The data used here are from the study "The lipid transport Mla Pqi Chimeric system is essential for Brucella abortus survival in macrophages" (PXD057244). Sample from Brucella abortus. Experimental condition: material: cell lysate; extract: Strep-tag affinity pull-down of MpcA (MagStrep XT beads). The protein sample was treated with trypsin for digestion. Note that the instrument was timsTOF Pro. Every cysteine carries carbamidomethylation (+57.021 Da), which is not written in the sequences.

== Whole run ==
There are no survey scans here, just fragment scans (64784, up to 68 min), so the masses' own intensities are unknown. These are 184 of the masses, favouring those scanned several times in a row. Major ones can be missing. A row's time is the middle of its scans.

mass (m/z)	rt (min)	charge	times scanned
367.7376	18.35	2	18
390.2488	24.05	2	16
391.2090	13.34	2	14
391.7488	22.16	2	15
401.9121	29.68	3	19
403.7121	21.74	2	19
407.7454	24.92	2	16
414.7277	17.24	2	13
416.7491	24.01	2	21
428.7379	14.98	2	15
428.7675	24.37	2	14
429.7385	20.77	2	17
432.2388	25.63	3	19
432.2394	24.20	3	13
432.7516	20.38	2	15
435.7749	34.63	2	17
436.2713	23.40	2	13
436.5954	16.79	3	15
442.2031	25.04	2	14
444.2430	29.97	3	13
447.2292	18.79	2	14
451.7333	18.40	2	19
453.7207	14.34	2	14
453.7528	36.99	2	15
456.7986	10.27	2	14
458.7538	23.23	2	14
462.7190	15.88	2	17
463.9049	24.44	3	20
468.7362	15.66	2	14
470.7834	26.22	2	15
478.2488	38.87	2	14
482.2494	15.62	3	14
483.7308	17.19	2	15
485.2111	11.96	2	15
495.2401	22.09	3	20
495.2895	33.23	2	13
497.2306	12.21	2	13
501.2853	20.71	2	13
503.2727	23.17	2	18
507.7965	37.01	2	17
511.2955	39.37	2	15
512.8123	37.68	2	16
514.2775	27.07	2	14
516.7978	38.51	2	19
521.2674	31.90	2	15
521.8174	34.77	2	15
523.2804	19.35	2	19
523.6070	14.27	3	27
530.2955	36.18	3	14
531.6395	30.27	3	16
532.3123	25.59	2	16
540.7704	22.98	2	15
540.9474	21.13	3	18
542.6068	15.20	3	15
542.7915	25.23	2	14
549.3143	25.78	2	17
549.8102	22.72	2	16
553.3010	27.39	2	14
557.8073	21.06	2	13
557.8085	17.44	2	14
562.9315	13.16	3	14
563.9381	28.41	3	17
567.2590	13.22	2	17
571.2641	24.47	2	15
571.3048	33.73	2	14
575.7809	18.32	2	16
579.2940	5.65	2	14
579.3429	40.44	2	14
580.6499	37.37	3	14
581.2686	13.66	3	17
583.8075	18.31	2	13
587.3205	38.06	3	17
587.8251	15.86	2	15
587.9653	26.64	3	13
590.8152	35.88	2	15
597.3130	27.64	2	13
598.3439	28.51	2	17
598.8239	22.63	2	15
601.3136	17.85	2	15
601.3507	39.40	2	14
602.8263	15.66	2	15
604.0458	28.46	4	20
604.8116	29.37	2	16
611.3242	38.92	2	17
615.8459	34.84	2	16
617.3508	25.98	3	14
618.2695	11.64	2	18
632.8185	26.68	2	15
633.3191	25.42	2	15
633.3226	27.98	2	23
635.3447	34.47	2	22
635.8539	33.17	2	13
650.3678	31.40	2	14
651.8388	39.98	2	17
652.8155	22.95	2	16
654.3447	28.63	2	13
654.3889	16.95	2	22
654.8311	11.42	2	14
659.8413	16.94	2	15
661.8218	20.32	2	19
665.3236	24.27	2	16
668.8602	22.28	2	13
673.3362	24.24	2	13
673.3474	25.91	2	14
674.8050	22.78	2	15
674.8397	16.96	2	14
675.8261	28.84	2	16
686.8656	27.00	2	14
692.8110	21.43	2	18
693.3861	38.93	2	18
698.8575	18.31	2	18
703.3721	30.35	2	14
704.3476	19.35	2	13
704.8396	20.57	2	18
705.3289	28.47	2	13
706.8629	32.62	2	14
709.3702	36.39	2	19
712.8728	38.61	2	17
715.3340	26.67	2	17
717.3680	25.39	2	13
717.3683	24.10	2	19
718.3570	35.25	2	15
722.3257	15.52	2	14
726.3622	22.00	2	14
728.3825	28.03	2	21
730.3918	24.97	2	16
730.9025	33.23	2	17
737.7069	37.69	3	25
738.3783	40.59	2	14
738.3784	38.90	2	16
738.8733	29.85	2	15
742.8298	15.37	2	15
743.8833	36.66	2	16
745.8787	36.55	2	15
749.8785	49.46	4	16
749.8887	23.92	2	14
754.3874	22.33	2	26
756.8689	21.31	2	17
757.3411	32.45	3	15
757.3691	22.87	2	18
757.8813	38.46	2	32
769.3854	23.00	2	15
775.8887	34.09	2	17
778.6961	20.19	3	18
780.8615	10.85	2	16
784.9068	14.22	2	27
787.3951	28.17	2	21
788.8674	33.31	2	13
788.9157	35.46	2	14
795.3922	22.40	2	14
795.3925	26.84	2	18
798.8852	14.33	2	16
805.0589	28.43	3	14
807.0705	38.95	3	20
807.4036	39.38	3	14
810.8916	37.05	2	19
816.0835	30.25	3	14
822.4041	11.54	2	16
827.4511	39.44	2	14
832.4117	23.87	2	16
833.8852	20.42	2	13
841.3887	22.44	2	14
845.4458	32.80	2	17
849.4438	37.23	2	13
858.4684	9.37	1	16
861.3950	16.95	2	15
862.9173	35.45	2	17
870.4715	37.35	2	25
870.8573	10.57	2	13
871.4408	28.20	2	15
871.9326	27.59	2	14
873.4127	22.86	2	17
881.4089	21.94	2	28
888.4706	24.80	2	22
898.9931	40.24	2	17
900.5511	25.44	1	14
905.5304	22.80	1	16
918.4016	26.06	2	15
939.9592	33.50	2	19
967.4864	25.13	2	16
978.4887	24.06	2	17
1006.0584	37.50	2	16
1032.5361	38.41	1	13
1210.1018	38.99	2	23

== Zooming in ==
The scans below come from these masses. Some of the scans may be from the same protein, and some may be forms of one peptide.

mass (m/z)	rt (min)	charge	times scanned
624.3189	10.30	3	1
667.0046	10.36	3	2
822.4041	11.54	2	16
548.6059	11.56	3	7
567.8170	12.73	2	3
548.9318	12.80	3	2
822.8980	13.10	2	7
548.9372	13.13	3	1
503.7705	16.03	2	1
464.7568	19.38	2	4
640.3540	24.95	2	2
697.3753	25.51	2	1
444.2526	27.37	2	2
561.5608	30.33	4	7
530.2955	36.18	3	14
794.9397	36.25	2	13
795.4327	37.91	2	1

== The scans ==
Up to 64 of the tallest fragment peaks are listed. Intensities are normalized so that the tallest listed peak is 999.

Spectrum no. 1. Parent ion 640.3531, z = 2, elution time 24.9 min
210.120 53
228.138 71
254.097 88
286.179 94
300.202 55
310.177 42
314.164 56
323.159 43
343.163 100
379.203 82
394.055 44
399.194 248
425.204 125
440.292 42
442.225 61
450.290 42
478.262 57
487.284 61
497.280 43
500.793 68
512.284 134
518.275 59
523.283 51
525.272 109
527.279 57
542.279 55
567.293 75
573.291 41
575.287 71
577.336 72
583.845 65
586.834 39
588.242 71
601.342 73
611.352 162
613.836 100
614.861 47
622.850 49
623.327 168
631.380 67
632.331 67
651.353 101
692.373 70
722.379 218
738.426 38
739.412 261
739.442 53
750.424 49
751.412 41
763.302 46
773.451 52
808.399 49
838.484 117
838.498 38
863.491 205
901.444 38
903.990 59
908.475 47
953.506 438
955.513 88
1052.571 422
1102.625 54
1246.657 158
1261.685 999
Fragment ions:
y8: 953.506
y9: 1052.571
y6: 739.412
y3: 399.194
y6-NH3: 722.379
b8-H2O: 863.491
y5: 611.352
y4: 512.284
b4-NH3: 425.204
y7: 838.484
b6-H2O: 651.353
int(DVQ): 343.163
b10++: 567.293
b2: 228.138
b4: 442.225
y9-NH3++: 518.275
b2-H2O: 210.120
b5-H2O: 523.283
b7-H2O: 750.424
b3-NH3: 310.177
b7-NH3: 751.412
Candidates, best first:
#1 QVVDVQVLHDK - 0.99

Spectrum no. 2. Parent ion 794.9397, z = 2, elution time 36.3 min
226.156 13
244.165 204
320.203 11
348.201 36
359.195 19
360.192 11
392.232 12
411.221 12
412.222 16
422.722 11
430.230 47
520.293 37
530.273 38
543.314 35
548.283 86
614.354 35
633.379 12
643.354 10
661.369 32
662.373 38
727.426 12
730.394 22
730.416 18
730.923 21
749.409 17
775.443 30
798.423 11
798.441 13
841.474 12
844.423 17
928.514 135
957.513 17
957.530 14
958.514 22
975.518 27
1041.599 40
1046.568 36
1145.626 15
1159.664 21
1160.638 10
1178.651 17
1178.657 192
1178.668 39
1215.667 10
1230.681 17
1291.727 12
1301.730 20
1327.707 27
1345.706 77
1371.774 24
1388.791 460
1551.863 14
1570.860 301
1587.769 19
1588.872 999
Fragment ions:
parent: 1588.872
y13: 1388.791
y2: 244.165
y9: 928.514
b5: 548.283
b13: 1345.706
y4: 430.230
y10: 1041.599
b5-H2O: 530.273
b10: 1046.568
int(PIH): 348.201
y5: 543.314
y6: 614.354
b6: 661.369
b9: 975.518
b13-H2O: 1327.707
y13-NH3: 1371.774
b7-H2O: 730.394
b9-NH3: 958.514
b11: 1159.664
y14++ M+1: 730.923
y3: 359.195
y14++: 730.416
b12: 1230.681
b9-H2O: 957.513
y11: 1178.651
b8-H2O: 844.423
y4-H2O: 412.222
y2-H2O: 226.156
y12: 1291.727
b4: 411.221
y8: 841.474
y7: 727.426
b8-H2O++: 422.722
y11-H2O: 1160.638
b6-H2O: 643.354
Candidates, best first:
#1 EAPIHLSNLAIADPK - 0.99

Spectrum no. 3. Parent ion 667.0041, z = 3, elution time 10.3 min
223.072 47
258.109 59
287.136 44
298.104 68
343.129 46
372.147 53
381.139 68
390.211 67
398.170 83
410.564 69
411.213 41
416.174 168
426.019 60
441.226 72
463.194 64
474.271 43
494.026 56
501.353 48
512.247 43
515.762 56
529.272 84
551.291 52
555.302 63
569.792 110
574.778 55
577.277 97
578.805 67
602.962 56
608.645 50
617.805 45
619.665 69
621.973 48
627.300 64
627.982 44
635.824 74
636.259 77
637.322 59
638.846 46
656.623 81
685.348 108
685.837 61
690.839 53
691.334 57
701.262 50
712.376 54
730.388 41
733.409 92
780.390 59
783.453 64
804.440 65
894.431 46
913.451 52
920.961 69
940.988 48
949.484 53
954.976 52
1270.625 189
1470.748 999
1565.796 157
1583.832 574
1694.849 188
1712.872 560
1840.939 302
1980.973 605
Fragment ions:
y14: 1470.748
y15: 1583.832
y16: 1712.872
y17: 1840.939
y12: 1270.625
y16-H2O: 1694.849
b4: 416.174
y15-H2O: 1565.796
y11-H2O++: 569.792
y13++: 685.348
y7: 733.409
b5: 529.272
b4-H2O: 398.170
y12++: 635.824
y17++: 920.961
y11++: 578.805
y8: 804.440
y12-NH3++: 627.300
int(QE): 258.109
y18++: 949.484
b3: 287.136
b5-NH3: 512.247
Candidates, best first:
#1 TGQELTVNQSHAGSSKQAR - 0.99

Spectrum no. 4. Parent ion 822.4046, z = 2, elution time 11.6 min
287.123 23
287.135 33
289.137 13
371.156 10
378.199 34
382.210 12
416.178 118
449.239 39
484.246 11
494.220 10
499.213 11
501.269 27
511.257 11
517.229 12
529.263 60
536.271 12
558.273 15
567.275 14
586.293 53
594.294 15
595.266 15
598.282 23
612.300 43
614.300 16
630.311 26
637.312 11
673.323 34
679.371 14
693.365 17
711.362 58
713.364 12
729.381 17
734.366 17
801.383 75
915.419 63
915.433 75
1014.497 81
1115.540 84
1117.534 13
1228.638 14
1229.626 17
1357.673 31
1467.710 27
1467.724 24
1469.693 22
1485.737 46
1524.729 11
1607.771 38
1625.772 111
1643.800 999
Compared with scan 3, the neutral mass is about 355.20 Da lighter. The peaks in common include scan 3's b3, b4 and b5. Moved by the same mass: scan 3's y8 to 449.239 (y5 here), y12 to 915.433 (y9 here), y14 to 1115.540 (y11 here), y15 to 1228.638 (y12 here), y16 to 1357.673 (y13 here).
Fragment ions:
parent: 1643.800
b4: 416.178
y11: 1115.540
y10: 1014.497
y8: 801.383
y9: 915.433
b5: 529.263
b7-H2O: 711.362
y6: 586.293
y14: 1485.737
b6-H2O: 612.300
y5: 449.239
y7: 673.323
y4: 378.199
b3: 287.135
y13: 1357.673
a5: 501.269
b6: 630.311
y14-H2O: 1467.724
b11++: 598.282
b7: 729.381
y14-H2O++: 734.366
y11++: 558.273
y12: 1228.638
b5-H2O: 511.257
y15-H2O: 1524.729
Candidates, best first:
#1 TGQELTVNQSHAGSSK - 0.99

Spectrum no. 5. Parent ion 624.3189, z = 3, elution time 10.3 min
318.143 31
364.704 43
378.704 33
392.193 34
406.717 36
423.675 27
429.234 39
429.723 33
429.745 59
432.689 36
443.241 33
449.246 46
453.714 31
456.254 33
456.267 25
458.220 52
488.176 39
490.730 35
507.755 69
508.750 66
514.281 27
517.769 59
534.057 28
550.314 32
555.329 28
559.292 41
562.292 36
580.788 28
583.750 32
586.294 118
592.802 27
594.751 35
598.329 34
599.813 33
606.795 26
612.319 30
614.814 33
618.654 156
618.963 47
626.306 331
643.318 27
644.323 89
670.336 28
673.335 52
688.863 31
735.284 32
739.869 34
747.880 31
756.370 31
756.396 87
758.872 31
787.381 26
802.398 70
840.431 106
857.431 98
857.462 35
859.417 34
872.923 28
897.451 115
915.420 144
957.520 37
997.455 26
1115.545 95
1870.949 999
Relative to scan 4, the neutral mass is about 227.14 Da heavier. Recurring here: that scan's y6, y7, y9 and y11. Moved by the same mass: scan 4's b3 to 514.281 (b5 here), b4 to 643.318 (b6 here), b5 to 756.396 (b7 here), b6 to 857.462 (b8 here).
Fragment ions:
parent: 1870.949
y9: 915.420
y6: 586.294
b8-NH3: 840.431
y11: 1115.545
b7: 756.396
y10++: 507.755
y9++: 458.220
y7: 673.335
b8++: 429.234
b8: 857.462
y8-H2O++: 392.193
b7++: 378.704
y12++: 614.814
b11++: 599.813
y13-H2O++: 670.336
b6: 643.318
b5: 514.281
y10-NH3: 997.455
Candidates, best first:
#1 ARTGQELTVNQSHAGSSK - 0.90

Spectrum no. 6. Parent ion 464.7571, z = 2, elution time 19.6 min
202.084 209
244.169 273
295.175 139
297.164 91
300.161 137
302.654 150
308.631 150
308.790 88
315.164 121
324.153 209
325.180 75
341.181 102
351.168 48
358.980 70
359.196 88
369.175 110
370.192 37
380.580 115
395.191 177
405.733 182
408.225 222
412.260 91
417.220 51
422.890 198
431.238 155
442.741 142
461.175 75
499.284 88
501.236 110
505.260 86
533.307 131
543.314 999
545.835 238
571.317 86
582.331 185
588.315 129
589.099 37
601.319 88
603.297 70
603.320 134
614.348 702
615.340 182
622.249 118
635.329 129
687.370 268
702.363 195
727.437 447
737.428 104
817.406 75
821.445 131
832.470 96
Against scan 2, the neutral mass is about 660.37 Da lighter. The peaks in common include scan 2's y2, y3, y5, y6 and y7.
Fragment ions:
y5: 543.314
y6: 614.348
y7: 727.437
y2: 244.169
b2: 202.084
b3: 315.164
b4-NH3: 369.175
y3-H2O: 341.181
y3: 359.196
b5: 499.284
Candidates, best first:
#1 SNLAIADPK - 0.99

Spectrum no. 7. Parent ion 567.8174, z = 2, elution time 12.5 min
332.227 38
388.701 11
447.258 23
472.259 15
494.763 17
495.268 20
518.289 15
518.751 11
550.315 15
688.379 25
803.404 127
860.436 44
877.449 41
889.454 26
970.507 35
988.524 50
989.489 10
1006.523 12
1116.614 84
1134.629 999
Fragment ions:
parent: 1134.629
b7: 803.404
b9: 988.524
b8: 860.436
y3: 332.227
b9-H2O: 970.507
b6: 688.379
y4: 447.258
b9++ M+1: 495.268
b9++: 494.763
y9++: 518.289
Candidates, best first:
#1 VGFRVEDGKK - 0.99

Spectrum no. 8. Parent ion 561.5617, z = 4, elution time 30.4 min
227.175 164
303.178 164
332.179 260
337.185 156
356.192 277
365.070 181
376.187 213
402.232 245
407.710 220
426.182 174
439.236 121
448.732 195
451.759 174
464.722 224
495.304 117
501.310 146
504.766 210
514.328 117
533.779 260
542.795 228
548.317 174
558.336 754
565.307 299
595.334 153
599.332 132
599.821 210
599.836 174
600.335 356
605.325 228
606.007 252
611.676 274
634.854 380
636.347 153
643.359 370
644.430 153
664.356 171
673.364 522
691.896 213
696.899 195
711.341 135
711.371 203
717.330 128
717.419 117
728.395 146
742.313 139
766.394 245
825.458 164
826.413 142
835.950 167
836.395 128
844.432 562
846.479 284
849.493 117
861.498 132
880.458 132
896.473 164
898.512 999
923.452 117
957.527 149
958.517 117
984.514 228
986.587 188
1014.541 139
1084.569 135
Fragment ions:
y8: 898.512
y5: 558.336
b8-H2O: 844.432
y6: 673.364
y12++: 634.854
b6-H2O: 643.359
y3-NH3: 356.192
y17+++: 611.676
y10-H2O++: 533.779
y10++: 542.795
b19++: 984.514
int(PIHLS): 548.317
y11++ M+1: 599.836
b13-H2O++: 664.356
y6++: 337.185
b9-H2O: 957.527
y4: 501.310
y10: 1084.569
y11++: 599.332
b9-NH3: 958.517
Candidates, best first:
#1 EAPIHLSNLAIADPKDGKPTR - 0.90

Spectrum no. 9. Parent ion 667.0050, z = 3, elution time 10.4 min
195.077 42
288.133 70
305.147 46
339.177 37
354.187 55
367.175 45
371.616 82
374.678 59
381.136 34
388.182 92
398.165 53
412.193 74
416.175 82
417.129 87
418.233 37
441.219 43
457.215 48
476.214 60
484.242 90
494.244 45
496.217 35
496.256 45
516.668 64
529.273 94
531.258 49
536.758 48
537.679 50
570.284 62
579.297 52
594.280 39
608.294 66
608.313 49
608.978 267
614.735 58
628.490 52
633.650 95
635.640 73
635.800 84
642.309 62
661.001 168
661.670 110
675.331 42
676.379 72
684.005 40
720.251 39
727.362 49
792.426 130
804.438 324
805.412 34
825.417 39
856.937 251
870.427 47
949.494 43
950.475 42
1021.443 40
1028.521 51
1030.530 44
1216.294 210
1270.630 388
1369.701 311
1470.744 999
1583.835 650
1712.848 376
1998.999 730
Same precursor as scan 3 and at about the same time. Shared peaks include that scan's b4, y8, y12, y14, y15, y16 and y18++.
Fragment ions:
y14: 1470.744
parent: 1998.999
y15: 1583.835
y12: 1270.630
y16: 1712.848
y8: 804.438
y13: 1369.701
y16++: 856.937
parent-H2O+++: 661.001
y15++: 792.426
a4: 388.182
b4: 416.175
y6: 676.379
y11-NH3++: 570.284
b4-H2O: 398.165
y10: 1028.521
y14-NH3++: 727.362
y18++: 949.494
b8-H2O: 825.417
Candidates, best first:
#1 TGQELTVNQSHAGSSKQAR - 0.99

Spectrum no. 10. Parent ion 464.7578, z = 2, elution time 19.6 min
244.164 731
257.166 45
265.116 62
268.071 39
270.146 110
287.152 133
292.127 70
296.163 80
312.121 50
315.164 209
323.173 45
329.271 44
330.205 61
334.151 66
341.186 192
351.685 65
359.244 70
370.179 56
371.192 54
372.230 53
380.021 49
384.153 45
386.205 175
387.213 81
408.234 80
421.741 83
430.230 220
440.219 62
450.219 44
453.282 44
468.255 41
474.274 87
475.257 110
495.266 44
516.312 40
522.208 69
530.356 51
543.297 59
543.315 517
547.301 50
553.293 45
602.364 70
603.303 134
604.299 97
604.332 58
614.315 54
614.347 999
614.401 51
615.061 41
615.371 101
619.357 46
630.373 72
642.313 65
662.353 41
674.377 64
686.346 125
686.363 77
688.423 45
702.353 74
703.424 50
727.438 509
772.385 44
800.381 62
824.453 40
The same precursor as scan 6 and at about the same time. Shared peaks include that scan's b3, y2, y5, y6 and y7.
Fragment ions:
y6: 614.347
y2: 244.164
y5: 543.315
y7: 727.438
y4: 430.230
b3: 315.164
y3-H2O: 341.186
b4: 386.205
int(AIAD): 371.192
b6-NH3: 553.293
y8-NH3: 824.453
Candidates, best first:
#1 SNLAIADPK - 0.99

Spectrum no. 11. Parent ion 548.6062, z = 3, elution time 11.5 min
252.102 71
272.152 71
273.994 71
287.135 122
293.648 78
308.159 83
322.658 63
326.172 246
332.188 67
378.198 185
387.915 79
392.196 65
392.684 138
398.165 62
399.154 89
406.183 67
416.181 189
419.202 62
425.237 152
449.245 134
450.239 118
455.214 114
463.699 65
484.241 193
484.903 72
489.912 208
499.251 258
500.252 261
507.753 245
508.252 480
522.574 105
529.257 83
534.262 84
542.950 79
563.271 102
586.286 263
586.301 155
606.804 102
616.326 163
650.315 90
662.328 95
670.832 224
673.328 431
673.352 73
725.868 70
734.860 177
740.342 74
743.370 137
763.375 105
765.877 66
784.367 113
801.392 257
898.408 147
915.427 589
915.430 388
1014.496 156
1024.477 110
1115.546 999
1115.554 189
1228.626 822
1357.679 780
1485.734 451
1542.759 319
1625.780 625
Same neutral mass as scan 4, in a different charge state and at about the same time. Recurring here: scan 4's y7, y8, y9, y10, y11, y12, y13 and y14.
Fragment ions:
y11: 1115.546
y12: 1228.626
y13: 1357.679
y9: 915.427
y14: 1485.734
y7: 673.328
y15: 1542.759
y8: 801.392
y10++: 507.753
y13-NH3++: 670.832
b4: 416.181
y4: 378.198
y14-NH3++: 734.860
y10: 1014.496
y6: 586.301
y9-NH3: 898.408
y8-NH3++: 392.684
y14++: 743.370
b3: 287.135
y8-NH3: 784.367
y15-NH3++: 763.375
b13++: 662.328
b4-NH3: 399.154
b5: 529.257
y6++: 293.648
b15-H2O++: 740.342
y8-H2O++: 392.196
b4-H2O: 398.165
Candidates, best first:
#1 TGQELTVNQSHAGSSK - 0.99

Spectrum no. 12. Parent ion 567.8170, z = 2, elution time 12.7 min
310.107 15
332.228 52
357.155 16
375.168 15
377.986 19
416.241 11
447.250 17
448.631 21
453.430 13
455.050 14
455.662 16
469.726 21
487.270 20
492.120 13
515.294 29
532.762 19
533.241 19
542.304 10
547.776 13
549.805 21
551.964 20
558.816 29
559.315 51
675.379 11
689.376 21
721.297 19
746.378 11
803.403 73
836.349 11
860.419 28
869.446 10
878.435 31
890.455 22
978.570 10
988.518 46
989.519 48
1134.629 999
Same precursor as scan 7 and at about the same time. The peaks in common include that scan's b7, b8, b9, y3 and y4.
Fragment ions:
parent: 1134.629
b7: 803.403
y3: 332.228
b9 M+1: 989.519
b9: 988.518
parent-H2O++: 558.816
b8: 860.419
y4: 447.250
y6: 675.379
y7++: 416.241
b5-NH3: 542.304
Candidates, best first:
#1 VGFRVEDGKK - 0.99

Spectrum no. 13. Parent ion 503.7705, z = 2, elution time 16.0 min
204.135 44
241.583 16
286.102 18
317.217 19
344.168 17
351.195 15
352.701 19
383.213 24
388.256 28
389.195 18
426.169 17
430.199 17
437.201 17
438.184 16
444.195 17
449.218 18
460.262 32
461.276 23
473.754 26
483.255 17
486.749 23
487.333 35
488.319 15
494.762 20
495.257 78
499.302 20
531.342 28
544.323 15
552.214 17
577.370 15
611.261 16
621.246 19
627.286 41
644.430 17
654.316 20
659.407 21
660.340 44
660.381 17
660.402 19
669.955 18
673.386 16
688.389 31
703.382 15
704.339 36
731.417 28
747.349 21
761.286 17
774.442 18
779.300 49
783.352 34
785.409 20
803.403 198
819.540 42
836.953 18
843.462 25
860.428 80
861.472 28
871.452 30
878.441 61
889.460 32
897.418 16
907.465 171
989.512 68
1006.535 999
Against scan 12, this peptide measures about 128.09 Da lighter. The peaks in common include scan 12's b7 and b8. Moved by the same mass: that scan's y3 to 204.135 (y2 here).
Fragment ions:
parent: 1006.535
b7: 803.403
y8: 907.465
b8: 860.428
parent-NH3++: 495.257
y2: 204.135
b4: 460.262
y8-H2O: 889.460
b6: 688.389
b7-H2O: 785.409
parent-H2O++: 494.762
a6: 660.381
y4-H2O: 430.199
y6: 703.382
Candidates, best first:
#1 VGFRVEDGK - 0.99
Likely also present: M(ox)SDTAVALGK, charge 2, m/z 504.76; its peaks: y3 317.217, y4 388.256, y7 659.407, y8 774.442, y9 861.472

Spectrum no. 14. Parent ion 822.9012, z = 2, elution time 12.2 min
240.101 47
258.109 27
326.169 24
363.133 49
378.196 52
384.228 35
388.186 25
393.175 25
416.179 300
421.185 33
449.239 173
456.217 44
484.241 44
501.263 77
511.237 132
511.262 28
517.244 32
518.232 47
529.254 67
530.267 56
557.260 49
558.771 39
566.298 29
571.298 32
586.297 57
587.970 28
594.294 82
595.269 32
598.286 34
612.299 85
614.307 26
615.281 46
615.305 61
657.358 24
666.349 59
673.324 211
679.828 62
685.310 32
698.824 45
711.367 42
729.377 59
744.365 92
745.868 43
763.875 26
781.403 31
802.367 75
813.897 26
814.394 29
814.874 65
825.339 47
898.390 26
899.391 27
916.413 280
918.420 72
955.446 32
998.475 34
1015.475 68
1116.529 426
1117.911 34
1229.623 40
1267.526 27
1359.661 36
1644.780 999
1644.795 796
Against scan 11, the neutral mass is about 0.99 Da heavier. The peaks in common include scan 11's b4, b5, y4, y6 and y7. Moved by the same mass: scan 11's y8 to 802.367, y9 to 916.413, y10 to 1015.475, y11 to 1116.529, y12 to 1229.623.
Fragment ions:
parent: 1644.780
y11: 1116.529
b4: 416.179
y9: 916.413
y7: 673.324
y5: 449.239
b6-H2O: 612.299
a5: 501.263
y8: 802.367
y10: 1015.475
b5: 529.254
y13++: 679.828
y12++: 615.305
b7: 729.377
y6: 586.297
y4: 378.196
b7-H2O: 711.367
y12: 1229.623
y11++: 558.771
b9-NH3: 955.446
parent-NH3++: 814.394
y9-NH3: 899.391
parent-H2O++: 813.897
y9-H2O: 898.390
y8-NH3++: 393.175
Candidates, best first:
#1 TGQELTVNQ(deam)SHAGSSK - 0.98

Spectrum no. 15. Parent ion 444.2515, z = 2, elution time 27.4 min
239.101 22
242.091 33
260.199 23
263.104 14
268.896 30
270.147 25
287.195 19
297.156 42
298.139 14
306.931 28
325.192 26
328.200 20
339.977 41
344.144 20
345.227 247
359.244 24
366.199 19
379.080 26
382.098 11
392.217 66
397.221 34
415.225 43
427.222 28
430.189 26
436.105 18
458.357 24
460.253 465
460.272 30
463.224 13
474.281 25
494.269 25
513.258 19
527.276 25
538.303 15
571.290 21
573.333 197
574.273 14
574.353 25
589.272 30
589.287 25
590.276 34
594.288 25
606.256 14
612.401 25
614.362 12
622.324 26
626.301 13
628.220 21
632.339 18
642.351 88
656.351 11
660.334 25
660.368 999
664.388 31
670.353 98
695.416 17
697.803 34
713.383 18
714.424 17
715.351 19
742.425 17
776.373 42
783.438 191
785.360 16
Fragment ions: none made
Candidates, best first: none found

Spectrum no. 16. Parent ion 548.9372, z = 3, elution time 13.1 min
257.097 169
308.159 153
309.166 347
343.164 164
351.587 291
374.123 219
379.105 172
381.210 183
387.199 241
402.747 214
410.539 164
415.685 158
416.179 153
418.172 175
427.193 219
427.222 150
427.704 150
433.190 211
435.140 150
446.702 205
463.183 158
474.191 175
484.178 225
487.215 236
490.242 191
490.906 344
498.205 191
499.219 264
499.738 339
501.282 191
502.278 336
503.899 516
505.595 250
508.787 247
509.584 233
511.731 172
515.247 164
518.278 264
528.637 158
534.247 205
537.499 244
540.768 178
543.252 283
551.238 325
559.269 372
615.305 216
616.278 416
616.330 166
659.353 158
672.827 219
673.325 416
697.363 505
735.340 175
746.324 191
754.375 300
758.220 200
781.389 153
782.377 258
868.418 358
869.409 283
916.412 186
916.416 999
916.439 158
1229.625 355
Fragment ions: none made
Candidates, best first: none found

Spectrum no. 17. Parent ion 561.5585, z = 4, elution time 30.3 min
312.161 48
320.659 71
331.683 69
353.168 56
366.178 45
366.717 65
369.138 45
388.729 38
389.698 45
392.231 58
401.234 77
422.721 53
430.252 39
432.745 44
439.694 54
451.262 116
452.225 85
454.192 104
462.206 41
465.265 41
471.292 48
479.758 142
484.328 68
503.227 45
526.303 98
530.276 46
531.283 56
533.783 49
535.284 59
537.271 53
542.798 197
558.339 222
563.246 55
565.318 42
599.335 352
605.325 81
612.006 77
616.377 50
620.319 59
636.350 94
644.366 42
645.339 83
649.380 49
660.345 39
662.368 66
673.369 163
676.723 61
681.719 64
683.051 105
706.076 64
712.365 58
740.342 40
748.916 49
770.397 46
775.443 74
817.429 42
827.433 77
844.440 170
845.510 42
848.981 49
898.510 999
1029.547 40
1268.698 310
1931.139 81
Same precursor as scan 8 and at about the same time. Recurring here: scan 8's y5, y6, y8, y10++ and y11++.
Fragment ions:
y8: 898.510
y11++: 599.335
y12: 1268.698
y5: 558.339
y10++: 542.798
b8-H2O: 844.440
y6: 673.369
b9-NH3++: 479.758
int(PKDGK): 526.303
int(HLSN): 452.225
y7++: 401.234
int(PIHLSN): 662.368
y19+++: 681.719
y7-H2O++: 392.231
b8-H2O++: 422.721
y10-H2O++: 533.783
b5-H2O: 530.276
b10-NH3: 1029.547
Candidates, best first:
#1 EAPIHLSNLAIADPKDGKPTR - 0.90

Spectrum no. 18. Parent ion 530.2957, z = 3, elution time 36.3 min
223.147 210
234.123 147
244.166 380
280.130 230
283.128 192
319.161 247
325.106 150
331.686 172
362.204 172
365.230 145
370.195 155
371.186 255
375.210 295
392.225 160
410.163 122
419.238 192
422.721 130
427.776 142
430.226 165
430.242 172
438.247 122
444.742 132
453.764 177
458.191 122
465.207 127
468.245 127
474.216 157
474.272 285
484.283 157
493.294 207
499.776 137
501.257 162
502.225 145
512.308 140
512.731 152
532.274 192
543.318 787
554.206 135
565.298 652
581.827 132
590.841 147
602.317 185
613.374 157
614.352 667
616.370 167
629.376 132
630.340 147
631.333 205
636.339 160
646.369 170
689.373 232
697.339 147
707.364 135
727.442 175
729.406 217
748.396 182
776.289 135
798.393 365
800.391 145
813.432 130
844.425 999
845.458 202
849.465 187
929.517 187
The same neutral mass as scan 2, in a different charge state and at about the same time. Shared peaks include that scan's y2, y4, y5, y6 and y7.
Fragment ions:
b8-H2O: 844.425
y5: 543.318
y6: 614.352
y2: 244.166
b3-H2O: 280.130
int(APIH): 419.238
b7: 748.396
y7: 727.442
y12++: 646.369
y4: 430.226
b8-H2O++: 422.721
Candidates, best first:
#1 EAPIHLSNLAIADPK - 0.99

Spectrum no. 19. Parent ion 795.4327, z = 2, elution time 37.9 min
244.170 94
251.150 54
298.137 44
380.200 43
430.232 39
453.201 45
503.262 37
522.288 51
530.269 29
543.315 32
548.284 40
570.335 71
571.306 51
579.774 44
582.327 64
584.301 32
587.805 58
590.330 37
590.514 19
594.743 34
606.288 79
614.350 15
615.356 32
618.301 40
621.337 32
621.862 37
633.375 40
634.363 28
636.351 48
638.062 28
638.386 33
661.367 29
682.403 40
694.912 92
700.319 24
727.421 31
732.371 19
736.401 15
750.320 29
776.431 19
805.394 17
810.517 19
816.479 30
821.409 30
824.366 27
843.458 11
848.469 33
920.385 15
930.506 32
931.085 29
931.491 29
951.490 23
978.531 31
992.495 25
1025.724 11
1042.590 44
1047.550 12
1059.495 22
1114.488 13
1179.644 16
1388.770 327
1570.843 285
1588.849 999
Against scan 18, this peptide measures about 0.99 Da heavier. Recurring here: that scan's y2, y4, y5 and y6.
Fragment ions:
y2: 244.170
b3: 298.137
y10: 1042.590
b5: 548.284
a6: 633.375
y4: 430.232
y11++: 590.330
y5: 543.315
y7: 727.421
b5-H2O: 530.269
b6: 661.367
y11: 1179.644
y6: 614.350
b10: 1047.550
Candidates, best first:
#1 EAPIHLSN(deam)LAIADPK - 0.80

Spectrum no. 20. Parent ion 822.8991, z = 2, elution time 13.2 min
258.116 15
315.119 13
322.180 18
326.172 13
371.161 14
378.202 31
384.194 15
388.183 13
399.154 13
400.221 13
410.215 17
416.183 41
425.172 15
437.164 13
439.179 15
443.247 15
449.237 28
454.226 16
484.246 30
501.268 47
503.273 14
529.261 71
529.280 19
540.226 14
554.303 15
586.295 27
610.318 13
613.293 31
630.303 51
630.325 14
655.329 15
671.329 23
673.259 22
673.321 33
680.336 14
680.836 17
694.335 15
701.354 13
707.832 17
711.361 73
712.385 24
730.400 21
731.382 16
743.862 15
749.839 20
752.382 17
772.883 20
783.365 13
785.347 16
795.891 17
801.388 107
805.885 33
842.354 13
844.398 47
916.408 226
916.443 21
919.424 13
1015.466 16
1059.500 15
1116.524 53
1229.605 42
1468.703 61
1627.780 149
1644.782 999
Same precursor as scan 14. A modification may sit on another residue here, which would move the fragments between the two sites. Recurring here: that scan's y4, y5, y6, y7, y9, y10, y11 and y12.
Fragment ions:
parent: 1644.782
y9: 916.408
y8: 801.388
b7-H2O: 711.361
b5: 529.261
y14-H2O: 1468.703
y11: 1116.524
b6: 630.303
a5: 501.268
b8: 844.398
y12: 1229.605
b4: 416.183
y7: 673.321
b6-NH3: 613.293
y4: 378.202
y5: 449.237
y6: 586.295
y13-NH3++: 671.329
b15++: 749.839
y10: 1015.466
int(ELTV): 443.247
b10: 1059.500
y14++: 743.862
a4: 388.183
b4-NH3: 399.154
y8-H2O: 783.365
Candidates, best first:
#1 TGQELTVN(deam)QSHAGSSK - 0.99

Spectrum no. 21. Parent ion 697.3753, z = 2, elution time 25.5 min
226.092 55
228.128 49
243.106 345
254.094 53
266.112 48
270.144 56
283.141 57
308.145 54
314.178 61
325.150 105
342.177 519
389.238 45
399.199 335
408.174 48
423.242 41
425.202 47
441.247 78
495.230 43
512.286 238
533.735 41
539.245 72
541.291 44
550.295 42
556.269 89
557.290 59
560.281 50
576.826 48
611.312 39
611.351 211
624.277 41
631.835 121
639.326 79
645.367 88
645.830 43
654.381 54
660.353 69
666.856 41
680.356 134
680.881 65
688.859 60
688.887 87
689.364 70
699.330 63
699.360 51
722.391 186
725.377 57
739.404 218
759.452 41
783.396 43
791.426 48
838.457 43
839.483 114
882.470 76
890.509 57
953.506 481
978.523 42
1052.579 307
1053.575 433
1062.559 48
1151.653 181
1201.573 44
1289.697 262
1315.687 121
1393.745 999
Compared with scan 1, the neutral mass is about 114.04 Da heavier. Shared peaks include scan 1's y3, y4, y5, y6, y8 and y9. Moved by the same mass: that scan's b2 to 342.177 (b3 here), b4 to 556.269 (b5 here).
Fragment ions:
parent: 1393.745
b3: 342.177
y8: 953.506
b2: 243.106
y3: 399.199
y9: 1052.579
y4: 512.286
y6: 739.404
y5: 611.351
y6-NH3: 722.391
y10: 1151.653
y11-NH3++: 631.835
b3-NH3: 325.150
b5: 556.269
b4: 441.247
b8: 882.470
b5-NH3: 539.245
parent-NH3++ M+1: 689.364
a3: 314.178
parent-NH3++: 688.859
b7: 783.396
b9-NH3: 978.523
b4-H2O: 423.242
Candidates, best first:
#1 NQVVDVQVLHDK - 0.99

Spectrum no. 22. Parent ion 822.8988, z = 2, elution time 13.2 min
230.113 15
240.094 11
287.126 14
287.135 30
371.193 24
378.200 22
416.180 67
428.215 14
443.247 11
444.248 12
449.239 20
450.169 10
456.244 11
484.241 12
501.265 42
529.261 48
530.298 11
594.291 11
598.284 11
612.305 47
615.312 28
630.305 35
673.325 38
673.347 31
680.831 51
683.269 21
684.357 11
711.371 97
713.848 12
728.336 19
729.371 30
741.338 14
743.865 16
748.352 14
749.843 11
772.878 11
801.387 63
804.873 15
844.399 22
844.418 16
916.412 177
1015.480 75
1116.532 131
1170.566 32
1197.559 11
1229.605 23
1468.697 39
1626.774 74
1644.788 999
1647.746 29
The same precursor as scan 20 and at about the same time. Shared peaks include scan 20's y5, y7, y8, y9, y10, y11, y12 and y14++.
Fragment ions:
parent: 1644.788
y9: 916.412
y11: 1116.532
b7-H2O: 711.371
y10: 1015.480
b4: 416.180
y8: 801.387
b5: 529.261
b6-H2O: 612.305
a5: 501.265
y14-H2O: 1468.697
y7: 673.325
b6: 630.305
b7: 729.371
b3: 287.135
y12++: 615.312
int(QEL): 371.193
y12: 1229.605
y4: 378.200
b8: 844.399
y5: 449.239
y14++: 743.865
int(GQEL): 428.215
b15-NH3++: 741.338
int(ELTV): 443.247
b15++: 749.843
Candidates, best first:
#1 TGQELTVN(deam)QSHAGSSK - 0.99

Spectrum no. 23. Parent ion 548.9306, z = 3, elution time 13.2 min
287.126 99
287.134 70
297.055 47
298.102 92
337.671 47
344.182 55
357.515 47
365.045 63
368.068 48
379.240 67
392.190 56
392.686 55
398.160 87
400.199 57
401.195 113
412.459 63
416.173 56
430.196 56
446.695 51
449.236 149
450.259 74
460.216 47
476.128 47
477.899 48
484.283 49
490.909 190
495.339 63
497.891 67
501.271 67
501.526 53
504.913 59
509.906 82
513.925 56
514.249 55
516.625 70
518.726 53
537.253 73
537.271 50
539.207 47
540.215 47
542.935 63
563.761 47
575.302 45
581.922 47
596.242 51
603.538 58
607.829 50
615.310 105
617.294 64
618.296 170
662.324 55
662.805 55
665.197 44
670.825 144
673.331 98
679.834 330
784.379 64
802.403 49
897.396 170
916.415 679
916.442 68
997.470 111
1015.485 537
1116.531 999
Same neutral mass as scan 22, in a different charge state and at about the same time. Recurring here: scan 22's b3, b4, y5, y7, y9, y10, y11 and y12++.
Fragment ions:
y11: 1116.531
y9: 916.415
y10: 1015.485
y13++: 679.834
y5: 449.236
y13-H2O++: 670.825
y8++: 401.195
y10-H2O: 997.470
y12++: 615.310
y7: 673.331
b3: 287.134
parent-H2O+++: 542.935
y8-H2O++: 392.190
b4: 416.173
int(VN(deam)QS): 430.196
int(ELT): 344.182
y8-NH3++: 392.686
b13++: 662.805
Candidates, best first:
#1 TGQELTVN(deam)QSHAGSSK - 0.95
#2 TGQELTVNQ(deam)SHAGSSK - 0.05

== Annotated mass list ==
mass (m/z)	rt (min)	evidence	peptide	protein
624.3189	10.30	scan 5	ARTGQELTVNQSHAGSSK	Hypothetical sulfate ABC transporter, sulfate-binding protein (Q57CH1)
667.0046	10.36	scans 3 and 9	TGQELTVNQSHAGSSKQAR	Hypothetical sulfate ABC transporter, sulfate-binding protein (Q57CH1)
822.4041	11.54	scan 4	TGQELTVNQSHAGSSK	Hypothetical sulfate ABC transporter, sulfate-binding protein (Q57CH1)
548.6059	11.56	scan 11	TGQELTVNQSHAGSSK	Hypothetical sulfate ABC transporter, sulfate-binding protein (Q57CH1)
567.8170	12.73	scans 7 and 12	VGFRVEDGKK	rplX
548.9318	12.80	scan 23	TGQELTVN(deam)QSHAGSSK (site uncertain)	Hypothetical sulfate ABC transporter, sulfate-binding protein (Q57CH1)
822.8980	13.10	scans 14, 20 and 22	TGQELTVN(deam)QSHAGSSK	Hypothetical sulfate ABC transporter, sulfate-binding protein (Q57CH1)
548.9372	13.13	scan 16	not assigned	-
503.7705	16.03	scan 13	VGFRVEDGK	rplX
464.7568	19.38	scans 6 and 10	SNLAIADPK	rplX
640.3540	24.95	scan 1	QVVDVQVLHDK	Hypothetical sulfate ABC transporter, sulfate-binding protein (Q57CH1)
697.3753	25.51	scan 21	NQVVDVQVLHDK	Hypothetical sulfate ABC transporter, sulfate-binding protein (Q57CH1)
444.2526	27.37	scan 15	not assigned	-
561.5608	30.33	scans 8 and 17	EAPIHLSNLAIADPKDGKPTR	rplX
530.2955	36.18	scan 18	EAPIHLSNLAIADPK	rplX
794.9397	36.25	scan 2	EAPIHLSNLAIADPK	rplX
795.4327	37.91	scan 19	EAPIHLSN(deam)LAIADPK (uncertain)	rplX, if the peptide is right

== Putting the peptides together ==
- Scans 1, 3, 4, 5, 9, 11, 14, 20, 21, 22 and 23: 5 peptides of Hypothetical sulfate ABC transporter, sulfate-binding protein (BruAb1_1330, Q57CH1). These scans cover residues 52-72 and 86-97 of its 334 residues.
- Scans 2, 6, 7, 8, 10, 12, 13, 17 and 18: 5 peptides of Large ribosomal subunit protein uL24 (rplX, Q57CR9). These scans cover residues 60-90 of its 103 residues. Scan 19 may belong here too.